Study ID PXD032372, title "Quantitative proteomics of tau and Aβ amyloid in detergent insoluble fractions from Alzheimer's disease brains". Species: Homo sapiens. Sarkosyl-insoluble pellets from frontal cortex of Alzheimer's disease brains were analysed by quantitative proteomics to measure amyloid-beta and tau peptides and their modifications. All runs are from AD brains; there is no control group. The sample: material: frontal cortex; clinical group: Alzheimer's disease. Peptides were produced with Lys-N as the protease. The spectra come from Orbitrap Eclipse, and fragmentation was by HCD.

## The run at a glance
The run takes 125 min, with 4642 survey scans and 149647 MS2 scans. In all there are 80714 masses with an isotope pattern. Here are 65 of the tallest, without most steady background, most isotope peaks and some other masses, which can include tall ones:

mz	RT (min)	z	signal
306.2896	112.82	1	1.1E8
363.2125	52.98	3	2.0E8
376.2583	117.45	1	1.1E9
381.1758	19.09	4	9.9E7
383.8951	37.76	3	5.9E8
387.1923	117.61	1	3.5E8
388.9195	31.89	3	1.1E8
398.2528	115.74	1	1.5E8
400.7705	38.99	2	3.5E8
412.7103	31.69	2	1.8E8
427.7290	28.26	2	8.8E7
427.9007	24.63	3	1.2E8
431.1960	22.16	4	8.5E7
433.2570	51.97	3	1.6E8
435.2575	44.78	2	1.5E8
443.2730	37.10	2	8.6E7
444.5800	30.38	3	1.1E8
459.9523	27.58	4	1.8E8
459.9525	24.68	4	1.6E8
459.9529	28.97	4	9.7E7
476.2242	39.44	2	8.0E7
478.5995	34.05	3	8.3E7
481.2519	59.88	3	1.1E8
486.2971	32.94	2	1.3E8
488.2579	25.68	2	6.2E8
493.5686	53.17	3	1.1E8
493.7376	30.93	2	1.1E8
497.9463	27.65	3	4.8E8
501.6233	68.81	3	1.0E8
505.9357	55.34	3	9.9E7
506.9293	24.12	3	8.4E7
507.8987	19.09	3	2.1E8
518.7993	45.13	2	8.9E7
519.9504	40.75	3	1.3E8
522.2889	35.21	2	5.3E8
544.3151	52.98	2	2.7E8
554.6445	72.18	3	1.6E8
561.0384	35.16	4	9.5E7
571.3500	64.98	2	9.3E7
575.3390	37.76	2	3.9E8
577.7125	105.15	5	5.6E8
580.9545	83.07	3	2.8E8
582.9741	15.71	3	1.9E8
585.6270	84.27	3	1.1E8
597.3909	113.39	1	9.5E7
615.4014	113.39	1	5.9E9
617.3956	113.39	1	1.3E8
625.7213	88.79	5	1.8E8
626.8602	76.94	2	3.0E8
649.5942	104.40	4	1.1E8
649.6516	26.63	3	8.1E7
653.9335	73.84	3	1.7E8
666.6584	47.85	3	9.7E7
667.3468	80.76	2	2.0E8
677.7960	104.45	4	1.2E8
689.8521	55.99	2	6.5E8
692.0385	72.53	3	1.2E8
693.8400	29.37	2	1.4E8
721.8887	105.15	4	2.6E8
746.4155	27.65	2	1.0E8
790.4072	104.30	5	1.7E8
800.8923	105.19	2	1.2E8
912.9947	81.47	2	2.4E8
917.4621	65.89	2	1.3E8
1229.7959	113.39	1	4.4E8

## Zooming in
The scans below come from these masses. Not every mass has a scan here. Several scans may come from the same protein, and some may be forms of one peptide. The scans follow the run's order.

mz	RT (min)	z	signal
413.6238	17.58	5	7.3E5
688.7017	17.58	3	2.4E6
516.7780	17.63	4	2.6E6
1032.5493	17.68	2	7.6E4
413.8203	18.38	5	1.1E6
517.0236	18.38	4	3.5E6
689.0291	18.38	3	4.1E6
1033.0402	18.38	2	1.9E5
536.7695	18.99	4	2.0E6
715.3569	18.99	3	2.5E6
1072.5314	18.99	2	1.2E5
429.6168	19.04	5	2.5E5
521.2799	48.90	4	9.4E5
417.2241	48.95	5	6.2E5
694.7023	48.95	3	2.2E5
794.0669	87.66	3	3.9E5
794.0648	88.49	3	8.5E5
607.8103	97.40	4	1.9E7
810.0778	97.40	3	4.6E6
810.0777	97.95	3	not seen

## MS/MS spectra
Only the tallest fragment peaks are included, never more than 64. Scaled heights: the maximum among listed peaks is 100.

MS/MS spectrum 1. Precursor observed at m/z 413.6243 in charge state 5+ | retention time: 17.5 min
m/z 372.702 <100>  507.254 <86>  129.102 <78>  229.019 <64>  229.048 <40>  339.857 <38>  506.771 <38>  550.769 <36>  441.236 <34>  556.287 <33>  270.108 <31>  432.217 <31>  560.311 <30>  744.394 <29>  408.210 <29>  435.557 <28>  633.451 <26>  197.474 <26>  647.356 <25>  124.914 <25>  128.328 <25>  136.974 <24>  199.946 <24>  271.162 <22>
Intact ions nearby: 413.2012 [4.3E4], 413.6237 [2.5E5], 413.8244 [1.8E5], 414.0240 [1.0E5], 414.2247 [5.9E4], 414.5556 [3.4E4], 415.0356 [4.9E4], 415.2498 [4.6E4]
Best candidate: KAANRTPPKSPGDPSKDRAA
Confidence: 90%
Fragment ions: 372.702: y7^2+; 507.254: y10^2+; 550.769: y11^2+; 270.108: internal PGD; 432.217: y4; 560.311: y5; 744.394: y7; 271.162: b5^2+

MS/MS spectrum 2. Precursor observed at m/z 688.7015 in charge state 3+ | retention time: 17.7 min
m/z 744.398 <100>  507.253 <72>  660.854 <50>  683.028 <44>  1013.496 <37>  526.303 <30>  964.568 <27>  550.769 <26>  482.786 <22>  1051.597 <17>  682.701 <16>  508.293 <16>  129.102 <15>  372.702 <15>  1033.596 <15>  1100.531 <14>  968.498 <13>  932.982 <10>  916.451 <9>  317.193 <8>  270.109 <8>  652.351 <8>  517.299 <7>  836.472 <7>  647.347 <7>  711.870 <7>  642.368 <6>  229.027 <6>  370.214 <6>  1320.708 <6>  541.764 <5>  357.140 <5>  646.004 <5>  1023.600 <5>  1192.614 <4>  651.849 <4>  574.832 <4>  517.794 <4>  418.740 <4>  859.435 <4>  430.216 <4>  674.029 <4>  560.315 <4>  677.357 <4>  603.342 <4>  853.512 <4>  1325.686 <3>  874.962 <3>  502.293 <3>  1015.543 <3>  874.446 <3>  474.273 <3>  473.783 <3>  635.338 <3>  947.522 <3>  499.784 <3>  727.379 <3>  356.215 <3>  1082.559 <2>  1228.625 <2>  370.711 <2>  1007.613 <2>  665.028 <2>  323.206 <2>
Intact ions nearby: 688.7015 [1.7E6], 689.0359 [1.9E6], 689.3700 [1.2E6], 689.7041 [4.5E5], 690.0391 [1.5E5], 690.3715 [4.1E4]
The same neutral mass as scan 1, at another charge and at about the same time. Shared peaks include scan 1's y5, y7, y7^2+, y10^2+ and y11^2+.
Best candidate: KAANRTPPKSPGDPSKDRAA
Confidence: 99%
Fragment ions: 744.398: y7; 507.253: y10^2+; 660.854: b13^2+; 683.028: precursor-NH3^3+; 1013.496: y10; 526.303: b10^2+; 964.568: b9; 550.769: y11^2+; 482.786: b9^2+; 1051.597: b10; 682.701: precursor-H2O^3+; 372.702: y7^2+; 1033.596: b10-H2O; 1100.531: y11; 968.498: y19^2+; 932.982: y18^2+; 916.451: y9; 317.193: y3; 270.109: internal PGD; 517.299: b10-H2O^2+; 836.472: b8; 647.347: y6; 711.870: y14^2+; 642.368: b6; 370.214: b7^2+; 1320.708: b13; 541.764: y11-H2O^2+; 357.140: internal SPGD; 646.004: y19^3+; 1023.600: a10; 651.849: b13-H2O^2+; 574.832: b11^2+; 517.794: b10-NH3^2+; 418.740: b8^2+; 430.216: y8^2+; 560.315: y5; 603.342: b12^2+; 1325.686: y13; 474.273: b9-NH3^2+; 473.783: b9-H2O^2+; 727.379: y7-NH3; 1228.625: y12; 323.206: internal PPK

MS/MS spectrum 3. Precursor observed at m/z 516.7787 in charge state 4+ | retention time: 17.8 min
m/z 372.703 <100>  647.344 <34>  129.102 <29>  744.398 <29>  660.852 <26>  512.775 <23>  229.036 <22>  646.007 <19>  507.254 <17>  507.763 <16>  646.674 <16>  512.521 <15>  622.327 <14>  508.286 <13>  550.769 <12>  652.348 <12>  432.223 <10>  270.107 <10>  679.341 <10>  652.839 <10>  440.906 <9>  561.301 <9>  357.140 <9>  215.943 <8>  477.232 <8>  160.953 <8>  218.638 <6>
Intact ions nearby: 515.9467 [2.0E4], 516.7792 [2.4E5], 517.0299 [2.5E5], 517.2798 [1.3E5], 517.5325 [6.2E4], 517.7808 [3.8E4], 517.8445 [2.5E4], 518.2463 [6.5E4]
Same neutral mass as scan 1, at another charge and at about the same time. Shared peaks include scan 1's y4, y7, y7^2+, y10^2+ and y11^2+.
Best candidate: KAANRTPPKSPGDPSKDRAA
Confidence: 90%
Fragment ions: 372.703: y7^2+; 647.344: y6; 744.398: y7; 660.852: b13^2+; 512.775: precursor-NH3^4+ M+1; 646.007: y19^3+; 507.254: y10^2+; 512.521: precursor-NH3^4+; 622.327: y18^3+; 550.769: y11^2+; 652.348: b13-NH3^2+; 432.223: y4; 270.107: internal PGD; 440.906: b13^3+; 357.140: internal SPGD

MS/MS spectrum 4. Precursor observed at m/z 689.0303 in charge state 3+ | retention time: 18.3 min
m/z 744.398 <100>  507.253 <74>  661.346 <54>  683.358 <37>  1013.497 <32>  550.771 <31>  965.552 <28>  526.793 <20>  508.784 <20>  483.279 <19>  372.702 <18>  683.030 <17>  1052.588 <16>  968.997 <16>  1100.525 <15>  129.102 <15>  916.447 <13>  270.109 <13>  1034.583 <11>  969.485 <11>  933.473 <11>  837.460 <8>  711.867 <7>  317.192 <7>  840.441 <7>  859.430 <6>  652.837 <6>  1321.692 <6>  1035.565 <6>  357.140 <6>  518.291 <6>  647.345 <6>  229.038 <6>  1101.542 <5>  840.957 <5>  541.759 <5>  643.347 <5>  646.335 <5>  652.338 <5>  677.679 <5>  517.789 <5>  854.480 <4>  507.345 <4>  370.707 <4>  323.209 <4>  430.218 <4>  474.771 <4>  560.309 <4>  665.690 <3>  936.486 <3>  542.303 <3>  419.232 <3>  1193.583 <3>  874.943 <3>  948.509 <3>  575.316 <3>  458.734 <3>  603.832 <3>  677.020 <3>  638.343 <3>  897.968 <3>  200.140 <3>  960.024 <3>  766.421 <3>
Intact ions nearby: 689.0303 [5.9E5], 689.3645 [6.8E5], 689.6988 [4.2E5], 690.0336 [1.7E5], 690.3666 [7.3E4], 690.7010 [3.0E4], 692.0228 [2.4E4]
Relative to scan 3, the neutral mass is about 0.98 Da heavier. The peaks in common include scan 3's y6, y7, y7^2+, y10^2+ and y11^2+. Shifted by that mass, divided by the ion's charge: that scan's b13^2+ to 661.346, y19^3+ to 646.335.
Best candidate: KAAN[+0.9840]RTPPKSPGDPSKDRAA
Confidence: 98%
Fragment ions: 744.398: y7; 507.253: y10^2+; 661.346: b13^2+; 683.358: precursor-NH3^3+; 1013.497: y10; 550.771: y11^2+; 965.552: b9; 526.793: b10^2+; 483.279: b9^2+; 372.702: y7^2+; 683.030: precursor-H2O^3+; 1052.588: b10; 968.997: y19^2+; 1100.525: y11; 916.447: y9; 270.109: internal PGD; 1034.583: b10-H2O; 933.473: y18^2+; 837.460: b8; 711.867: y14^2+; 317.192: y3; 840.441: y16^2+; 859.430: y8; 652.837: b13-NH3^2+; 1321.692: b13; 1035.565: b10-NH3; 357.140: internal SPGD; 518.291: b10-NH3^2+; 647.345: y6; 541.759: y11-H2O^2+; 643.347: b6; 646.335: y19^3+; 652.338: b13-H2O^2+; 517.789: b10-H2O^2+; 370.707: b7^2+; 323.209: internal PPK; 430.218: y8^2+; 474.771: b9-NH3^2+; 560.309: y5; 542.303: b5; 419.232: b8^2+; 874.943: b17^2+; 948.509: b9-NH3; 575.316: b11^2+; 458.734: y9^2+; 603.832: b12^2+; 897.968: y17^2+; 200.140: b2

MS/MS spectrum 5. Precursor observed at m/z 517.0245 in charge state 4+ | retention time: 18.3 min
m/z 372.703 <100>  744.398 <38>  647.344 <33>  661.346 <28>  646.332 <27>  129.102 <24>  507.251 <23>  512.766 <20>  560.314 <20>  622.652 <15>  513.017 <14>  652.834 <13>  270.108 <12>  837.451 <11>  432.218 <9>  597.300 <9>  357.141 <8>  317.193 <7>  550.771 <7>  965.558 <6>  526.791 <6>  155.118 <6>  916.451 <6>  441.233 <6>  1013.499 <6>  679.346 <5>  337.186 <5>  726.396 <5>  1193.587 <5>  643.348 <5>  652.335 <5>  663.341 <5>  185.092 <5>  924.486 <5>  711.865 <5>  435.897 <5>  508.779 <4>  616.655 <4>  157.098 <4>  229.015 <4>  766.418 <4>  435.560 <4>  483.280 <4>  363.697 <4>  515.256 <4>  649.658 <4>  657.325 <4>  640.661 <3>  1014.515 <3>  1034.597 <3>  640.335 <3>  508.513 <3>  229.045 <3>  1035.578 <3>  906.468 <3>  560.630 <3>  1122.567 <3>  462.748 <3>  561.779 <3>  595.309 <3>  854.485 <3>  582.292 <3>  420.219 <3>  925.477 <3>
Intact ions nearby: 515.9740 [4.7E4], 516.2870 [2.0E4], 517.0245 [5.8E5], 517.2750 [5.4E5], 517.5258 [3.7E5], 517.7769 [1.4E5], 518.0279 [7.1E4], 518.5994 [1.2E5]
Same neutral mass as scan 4, in a different charge state and at about the same time. The peaks in common include scan 4's y7, y7^2+, y9, y10, y10^2+, y11^2+, y14^2+ and y19^3+.
Best candidate: KAAN[+0.9840]RTPPKSPGDPSKDRAA
Confidence: 90%
Fragment ions: 372.703: y7^2+; 744.398: y7; 647.344: y6; 661.346: b13^2+; 646.332: y19^3+; 507.251: y10^2+; 512.766: precursor-NH3^4+; 560.314: y5; 622.652: y18^3+; 513.017: precursor-NH3^4+ M+1; 652.834: b13-NH3^2+; 270.108: internal PGD; 837.451: b8; 432.218: y4; 357.141: internal SPGD; 317.193: y3; 550.771: y11^2+; 965.558: b9; 526.791: b10^2+; 916.451: y9; 441.233: b13^3+; 1013.499: y10; 726.396: y7-H2O; 643.348: b6; 652.335: b13-H2O^2+; 663.341: y13^2+; 185.092: b4-NH3^2+; 711.865: y14^2+; 483.280: b9^2+; 363.697: y7-H2O^2+; 560.630: y16^3+

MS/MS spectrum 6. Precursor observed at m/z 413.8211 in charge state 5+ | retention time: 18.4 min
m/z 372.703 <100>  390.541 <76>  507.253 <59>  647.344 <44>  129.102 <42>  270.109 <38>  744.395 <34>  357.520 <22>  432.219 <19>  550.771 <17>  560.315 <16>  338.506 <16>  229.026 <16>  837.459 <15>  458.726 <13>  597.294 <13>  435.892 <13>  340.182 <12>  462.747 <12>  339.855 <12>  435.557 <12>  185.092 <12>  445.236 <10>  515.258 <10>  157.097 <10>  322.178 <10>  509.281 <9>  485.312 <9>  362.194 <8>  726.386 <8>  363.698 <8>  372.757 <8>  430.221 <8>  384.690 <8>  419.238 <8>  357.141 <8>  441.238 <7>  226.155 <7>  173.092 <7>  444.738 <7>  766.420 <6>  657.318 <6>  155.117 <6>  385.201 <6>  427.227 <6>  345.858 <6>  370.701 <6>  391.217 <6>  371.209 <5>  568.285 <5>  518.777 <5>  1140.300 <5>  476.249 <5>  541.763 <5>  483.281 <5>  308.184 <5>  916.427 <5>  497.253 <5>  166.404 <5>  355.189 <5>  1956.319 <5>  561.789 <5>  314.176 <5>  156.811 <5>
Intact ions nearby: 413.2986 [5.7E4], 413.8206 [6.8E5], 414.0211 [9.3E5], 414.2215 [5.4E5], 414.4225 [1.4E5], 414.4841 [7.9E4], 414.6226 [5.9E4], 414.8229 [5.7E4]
Same neutral mass as scan 4, at another charge and at about the same time. The peaks in common include scan 4's y5, y6, y7, y7^2+, y8^2+, y9^2+, y10^2+ and y11^2+.
Best candidate: KAAN[+0.9840]RTPPKSPGDPSKDRAA
Confidence: 90%
Fragment ions: 372.703: y7^2+; 507.253: y10^2+; 647.344: y6; 270.109: internal PGD; 744.395: y7; 432.219: y4; 550.771: y11^2+; 560.315: y5; 338.506: y10^3+; 837.459: b8; 458.726: y9^2+; 185.092: b4-NH3^2+; 322.178: b6^2+; 362.194: b7-NH3^2+; 726.386: y7-H2O; 363.698: y7-H2O^2+; 430.221: y8^2+; 419.238: b8^2+; 357.141: internal SPGD; 441.238: b13^3+; 226.155: internal PK; 370.701: b7^2+; 541.763: y11-H2O^2+; 483.281: b9^2+

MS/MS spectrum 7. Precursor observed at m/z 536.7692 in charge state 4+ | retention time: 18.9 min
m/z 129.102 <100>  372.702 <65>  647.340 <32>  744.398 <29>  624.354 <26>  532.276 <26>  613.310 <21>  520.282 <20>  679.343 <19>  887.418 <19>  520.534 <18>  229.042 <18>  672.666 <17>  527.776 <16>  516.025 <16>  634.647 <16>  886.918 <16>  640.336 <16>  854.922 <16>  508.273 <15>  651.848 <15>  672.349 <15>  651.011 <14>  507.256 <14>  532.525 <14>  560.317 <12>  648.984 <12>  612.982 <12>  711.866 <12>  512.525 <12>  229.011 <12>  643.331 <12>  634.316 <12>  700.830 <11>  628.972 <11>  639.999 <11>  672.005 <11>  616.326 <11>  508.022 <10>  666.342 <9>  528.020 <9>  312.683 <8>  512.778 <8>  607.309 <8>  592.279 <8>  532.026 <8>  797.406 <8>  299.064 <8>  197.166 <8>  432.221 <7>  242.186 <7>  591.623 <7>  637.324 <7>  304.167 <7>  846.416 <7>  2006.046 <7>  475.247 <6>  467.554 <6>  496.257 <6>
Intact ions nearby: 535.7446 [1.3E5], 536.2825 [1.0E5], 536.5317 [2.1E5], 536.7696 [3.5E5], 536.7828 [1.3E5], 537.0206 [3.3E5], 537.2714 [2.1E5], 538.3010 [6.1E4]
Relative to scan 3, the neutral mass is about 79.96 Da heavier. Recurring here: that scan's y4, y6, y7, y7^2+ and y10^2+. Moved by the same mass, divided by the ion's charge: that scan's b13^2+ to 700.830, b13^3+ to 467.554, y18^3+ to 648.984, y19^3+ to 672.666.
Best candidate: KAANRT[+79.9663]PPKSPGDPSKDRAA
Confidence: 80%
Fragment ions: 372.702: y7^2+; 647.340: y6; 744.398: y7; 624.354: b6-H3PO4; 532.276: precursor-H2O^4+; 672.666: y19^3+; 651.848: b13-H3PO4^2+; 507.256: y10^2+; 532.525: precursor-H2O^4+ M+1; 560.317: y5; 648.984: y18^3+; 711.866: y14^2+; 643.331: b12^2+; 634.316: b12-H2O^2+; 700.830: b13^2+; 312.683: b6-H3PO4^2+; 432.221: y4; 467.554: b13^3+

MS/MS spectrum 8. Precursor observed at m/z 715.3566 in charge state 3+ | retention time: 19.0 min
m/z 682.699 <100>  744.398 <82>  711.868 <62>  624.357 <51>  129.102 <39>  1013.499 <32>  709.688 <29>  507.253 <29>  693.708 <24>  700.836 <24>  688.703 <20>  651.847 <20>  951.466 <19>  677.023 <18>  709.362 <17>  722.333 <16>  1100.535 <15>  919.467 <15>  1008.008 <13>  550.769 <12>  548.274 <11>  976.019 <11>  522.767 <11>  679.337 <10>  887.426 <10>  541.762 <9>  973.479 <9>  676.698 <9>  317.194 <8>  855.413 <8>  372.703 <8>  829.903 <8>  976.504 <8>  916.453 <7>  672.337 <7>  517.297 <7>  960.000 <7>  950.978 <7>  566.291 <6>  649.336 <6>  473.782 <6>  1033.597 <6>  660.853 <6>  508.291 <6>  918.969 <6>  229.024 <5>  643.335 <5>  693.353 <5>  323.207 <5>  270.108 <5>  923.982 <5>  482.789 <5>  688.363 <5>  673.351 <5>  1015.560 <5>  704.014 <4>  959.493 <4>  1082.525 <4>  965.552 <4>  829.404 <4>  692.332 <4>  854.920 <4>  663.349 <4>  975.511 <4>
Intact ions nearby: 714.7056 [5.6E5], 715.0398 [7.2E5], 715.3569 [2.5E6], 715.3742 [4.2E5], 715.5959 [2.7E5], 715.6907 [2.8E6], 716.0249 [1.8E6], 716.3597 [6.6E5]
Against scan 3, this peptide measures about 79.96 Da heavier. The peaks in common include that scan's y7, y7^2+, y10^2+ and y11^2+. Moved by the same mass, divided by the ion's charge: that scan's b13^2+ to 700.836.
Best candidate: KAANRT[+79.9663]PPKSPGDPSKDRAA
Confidence: 95%
Fragment ions: 682.699: precursor-H3PO4^3+; 744.398: y7; 711.868: y14^2+; 624.357: b6-H3PO4; 1013.499: y10; 709.688: precursor-NH3^3+; 507.253: y10^2+; 700.836: b13^2+; 651.847: b13-H3PO4^2+; 722.333: b6; 1100.535: y11; 550.769: y11^2+; 522.767: b9^2+; 541.762: y11-H2O^2+; 317.194: y3; 372.703: y7^2+; 517.297: b10-H3PO4^2+; 960.000: y19-H3PO4^2+ M+1; 566.291: b10^2+; 473.782: b9-H3PO4^2+; 1033.597: b10-H3PO4; 323.207: internal PPK; 270.108: internal PGD; 923.982: y18-H3PO4^2+; 959.493: y19-H3PO4^2+; 1082.525: y11-H2O; 663.349: y13^2+

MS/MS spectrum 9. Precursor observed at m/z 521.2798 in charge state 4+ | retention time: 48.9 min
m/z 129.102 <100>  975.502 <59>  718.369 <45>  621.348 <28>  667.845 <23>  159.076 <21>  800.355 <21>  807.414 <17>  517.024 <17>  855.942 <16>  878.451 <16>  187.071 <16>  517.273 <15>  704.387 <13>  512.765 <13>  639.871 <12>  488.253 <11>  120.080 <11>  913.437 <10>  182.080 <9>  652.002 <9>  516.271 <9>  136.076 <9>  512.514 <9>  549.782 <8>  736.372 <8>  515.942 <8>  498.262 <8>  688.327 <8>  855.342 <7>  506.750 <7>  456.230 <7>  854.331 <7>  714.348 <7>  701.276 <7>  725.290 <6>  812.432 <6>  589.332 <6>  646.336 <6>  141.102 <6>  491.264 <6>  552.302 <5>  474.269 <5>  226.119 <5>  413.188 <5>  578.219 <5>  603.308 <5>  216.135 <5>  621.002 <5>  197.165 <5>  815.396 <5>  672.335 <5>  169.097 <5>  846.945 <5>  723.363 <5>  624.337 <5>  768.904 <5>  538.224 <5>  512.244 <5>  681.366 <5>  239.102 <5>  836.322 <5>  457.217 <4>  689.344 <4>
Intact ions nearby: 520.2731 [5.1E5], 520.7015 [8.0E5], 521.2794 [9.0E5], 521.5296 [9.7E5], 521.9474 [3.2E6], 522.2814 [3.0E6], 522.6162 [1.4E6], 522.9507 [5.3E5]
Best candidate: KDKSSEEAVREVHRLIEG
Confidence: 90%
Fragment ions: 517.024: precursor-NH3^4+; 855.942: y15^2+; 187.071: y2-H2O; 517.273: precursor-NH3^4+ M+1; 704.387: y12^2+; 639.871: y11^2+; 652.002: y17^3+; 812.432: y14^2+; 226.119: b2-H2O; 216.135: a2; 846.945: y15-H2O^2+; 768.904: y13^2+
Probable co-eluting peptide: KTSGSKPAADIRWF, 3+, precursor 521.95. Ions: 589.332: b6; 621.348: y4; 736.372: y5; 807.414: y6; 878.451: y7; 975.502: y8

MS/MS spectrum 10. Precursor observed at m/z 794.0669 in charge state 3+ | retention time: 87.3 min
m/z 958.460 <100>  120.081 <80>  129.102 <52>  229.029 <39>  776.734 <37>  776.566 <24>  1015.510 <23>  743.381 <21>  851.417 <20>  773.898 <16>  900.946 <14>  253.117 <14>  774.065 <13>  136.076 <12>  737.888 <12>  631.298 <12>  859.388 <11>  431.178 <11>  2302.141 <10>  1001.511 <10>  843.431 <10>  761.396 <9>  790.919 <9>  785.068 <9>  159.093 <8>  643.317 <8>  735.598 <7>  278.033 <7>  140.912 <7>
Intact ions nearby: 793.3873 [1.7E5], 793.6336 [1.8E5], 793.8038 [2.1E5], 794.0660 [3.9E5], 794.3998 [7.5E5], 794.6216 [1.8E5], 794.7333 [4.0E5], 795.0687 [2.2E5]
Best candidate: KDC[+57.0215]QVIDGRNVTVTDVDIVFS
Confidence: 90%
Fragment ions: 958.460: b17^2+; 120.081: Imm-F; 743.381: b13^2+; 851.417: b15^2+; 900.946: b16^2+; 253.117: y2; 859.388: b7; 431.178: internal TDVD; 761.396: y14^2+; 643.317: b11^2+

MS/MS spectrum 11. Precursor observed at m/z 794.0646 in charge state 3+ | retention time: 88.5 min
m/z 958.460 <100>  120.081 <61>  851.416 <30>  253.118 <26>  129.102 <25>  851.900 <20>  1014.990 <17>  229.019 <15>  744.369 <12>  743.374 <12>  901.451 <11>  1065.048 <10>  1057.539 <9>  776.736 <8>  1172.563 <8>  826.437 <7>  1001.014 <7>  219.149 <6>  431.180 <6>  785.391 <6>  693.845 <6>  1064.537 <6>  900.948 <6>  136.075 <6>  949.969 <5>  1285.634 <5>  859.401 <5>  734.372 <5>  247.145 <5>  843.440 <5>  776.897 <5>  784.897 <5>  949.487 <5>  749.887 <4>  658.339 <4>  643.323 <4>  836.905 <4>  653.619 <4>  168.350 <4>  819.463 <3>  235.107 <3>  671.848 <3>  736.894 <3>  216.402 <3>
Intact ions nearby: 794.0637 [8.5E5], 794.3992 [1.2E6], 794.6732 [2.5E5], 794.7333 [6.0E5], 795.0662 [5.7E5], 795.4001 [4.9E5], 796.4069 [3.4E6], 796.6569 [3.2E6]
The same precursor as scan 10. Shared peaks include scan 10's b7, b11^2+, b13^2+, b15^2+, b16^2+, b17^2+ and y2.
Best candidate: KDC[+57.0215]QVIDGRNVTVTDVDIVFS
Confidence: 99%
Fragment ions: 958.460: b17^2+; 120.081: Imm-F; 851.416: b15^2+; 253.118: y2; 1014.990: b18^2+; 744.369: b6; 743.374: b13^2+; 901.451: b16^2+ M+1; 219.149: internal VF-CO; 431.180: internal TDVD; 785.391: b14-NH3^2+; 693.845: b12^2+; 1064.537: b19^2+; 900.948: b16^2+; 1285.634: b11; 859.401: b7; 734.372: b13-H2O^2+; 247.145: internal VF; 784.897: b14-H2O^2+; 643.323: b11^2+; 235.107: y2-H2O

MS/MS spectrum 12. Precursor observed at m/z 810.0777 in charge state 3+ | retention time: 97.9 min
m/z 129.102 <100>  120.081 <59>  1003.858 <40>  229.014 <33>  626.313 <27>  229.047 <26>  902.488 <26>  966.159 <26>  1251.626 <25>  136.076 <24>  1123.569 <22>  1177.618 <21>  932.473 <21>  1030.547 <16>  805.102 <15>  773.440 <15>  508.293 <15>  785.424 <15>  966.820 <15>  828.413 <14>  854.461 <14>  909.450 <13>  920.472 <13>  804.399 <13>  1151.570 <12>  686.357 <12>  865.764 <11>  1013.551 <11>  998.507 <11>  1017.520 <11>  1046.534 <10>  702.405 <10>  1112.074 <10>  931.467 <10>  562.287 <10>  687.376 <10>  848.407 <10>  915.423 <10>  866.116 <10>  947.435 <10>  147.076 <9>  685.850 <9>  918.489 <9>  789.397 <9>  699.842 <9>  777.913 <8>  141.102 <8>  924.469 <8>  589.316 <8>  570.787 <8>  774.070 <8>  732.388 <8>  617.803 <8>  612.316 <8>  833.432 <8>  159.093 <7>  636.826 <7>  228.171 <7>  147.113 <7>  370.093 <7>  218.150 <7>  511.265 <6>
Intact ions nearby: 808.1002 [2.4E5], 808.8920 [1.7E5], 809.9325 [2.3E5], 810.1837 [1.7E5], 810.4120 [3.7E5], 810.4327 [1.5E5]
Best candidate: KSC[+57.0215]RTITFEQFQEALEELAK
Confidence: 90%
Fragment ions: 129.102: y1-H2O; 120.081: Imm-F; 626.313: b10^2+; 902.488: y8; 1251.626: b10; 1123.569: b9; 1177.618: y10; 1030.547: y9; 773.440: y7; 920.472: b15^2+; 804.399: precursor-NH3^3+; 702.405: y6; 562.287: b9^2+; 699.842: b11^2+; 589.316: y5; 617.803: b10-NH3^2+; 147.113: y1; 218.150: y2

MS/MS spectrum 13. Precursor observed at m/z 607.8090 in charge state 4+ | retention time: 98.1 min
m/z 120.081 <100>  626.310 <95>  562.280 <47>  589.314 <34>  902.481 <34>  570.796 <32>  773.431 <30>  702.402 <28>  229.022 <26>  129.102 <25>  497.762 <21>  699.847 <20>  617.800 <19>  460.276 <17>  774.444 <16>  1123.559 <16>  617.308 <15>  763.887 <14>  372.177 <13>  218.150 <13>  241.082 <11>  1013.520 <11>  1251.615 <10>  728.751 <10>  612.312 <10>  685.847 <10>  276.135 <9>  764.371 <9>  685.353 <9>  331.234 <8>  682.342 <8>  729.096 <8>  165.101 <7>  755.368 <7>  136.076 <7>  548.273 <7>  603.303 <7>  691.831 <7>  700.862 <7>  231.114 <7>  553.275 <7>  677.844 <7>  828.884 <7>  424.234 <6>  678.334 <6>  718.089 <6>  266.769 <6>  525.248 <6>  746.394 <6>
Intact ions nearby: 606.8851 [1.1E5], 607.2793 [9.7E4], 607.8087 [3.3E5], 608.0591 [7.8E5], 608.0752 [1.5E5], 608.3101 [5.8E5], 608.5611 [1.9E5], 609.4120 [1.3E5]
The same neutral mass as scan 12, at another charge and at about the same time. Shared peaks include scan 12's b10, b10^2+, b11^2+, y2, y5, y6, y7 and y8.
Best candidate: KSC[+57.0215]RTITFEQFQEALEELAK
Confidence: 99%
Fragment ions: 120.081: Imm-F; 626.310: b10^2+; 562.280: b9^2+; 589.314: y5; 902.481: y8; 773.431: y7; 702.402: y6; 129.102: y1-H2O; 497.762: b8^2+; 699.847: b11^2+; 617.800: b10-NH3^2+; 460.276: y4; 1123.559: b9; 617.308: b10-H2O^2+; 372.177: internal LEE; 218.150: y2; 1013.520: y9-NH3; 1251.615: b10; 276.135: internal QF; 331.234: y3; 755.368: b12-NH3^2+; 603.303: precursor-H2O^4+; 553.275: b9-H2O^2+; 746.394: b6

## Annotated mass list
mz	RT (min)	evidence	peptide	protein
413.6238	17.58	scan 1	KAANRTPPKSPGDPSKDRAA	TPPP
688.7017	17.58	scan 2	KAANRTPPKSPGDPSKDRAA	TPPP
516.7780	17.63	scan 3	KAANRTPPKSPGDPSKDRAA	TPPP
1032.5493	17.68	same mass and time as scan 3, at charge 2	KAANRTPPKSPGDPSKDRAA	TPPP
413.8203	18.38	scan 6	KAAN[+0.9840]RTPPKSPGDPSKDRAA	TPPP
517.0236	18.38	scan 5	KAAN[+0.9840]RTPPKSPGDPSKDRAA	TPPP
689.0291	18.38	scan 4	KAAN[+0.9840]RTPPKSPGDPSKDRAA	TPPP
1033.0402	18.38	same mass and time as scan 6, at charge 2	KAAN[+0.9840]RTPPKSPGDPSKDRAA	TPPP
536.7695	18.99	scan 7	KAANRT[+79.9663]PPKSPGDPSKDRAA (uncertain)	TPPP, if the peptide is right
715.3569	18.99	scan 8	KAANRT[+79.9663]PPKSPGDPSKDRAA	TPPP
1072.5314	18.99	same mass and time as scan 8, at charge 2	KAANRT[+79.9663]PPKSPGDPSKDRAA	TPPP
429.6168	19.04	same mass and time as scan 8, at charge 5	KAANRT[+79.9663]PPKSPGDPSKDRAA	TPPP
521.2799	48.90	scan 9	KDKSSEEAVREVHRLIEG	TPPP
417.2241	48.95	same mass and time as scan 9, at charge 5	KDKSSEEAVREVHRLIEG	TPPP
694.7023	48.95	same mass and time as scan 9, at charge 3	KDKSSEEAVREVHRLIEG	TPPP
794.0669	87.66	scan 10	KDC[+57.0215]QVIDGRNVTVTDVDIVFS	TPPP
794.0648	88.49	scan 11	KDC[+57.0215]QVIDGRNVTVTDVDIVFS	TPPP
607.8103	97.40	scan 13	KSC[+57.0215]RTITFEQFQEALEELAK	TPPP
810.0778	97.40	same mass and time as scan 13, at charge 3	KSC[+57.0215]RTITFEQFQEALEELAK	TPPP
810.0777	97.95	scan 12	KSC[+57.0215]RTITFEQFQEALEELAK	TPPP

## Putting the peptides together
- Scans 1, 2, 3, 4, 5, 6, 8, 9, 10, 11, 12 and 13: 4 peptides of Tubulin polymerization-promoting protein (TPPP, O94811). These scans cover residues 9-28, 81-101, 106-125 and 129-146 of its 219 residues. Scan 7 may belong here too.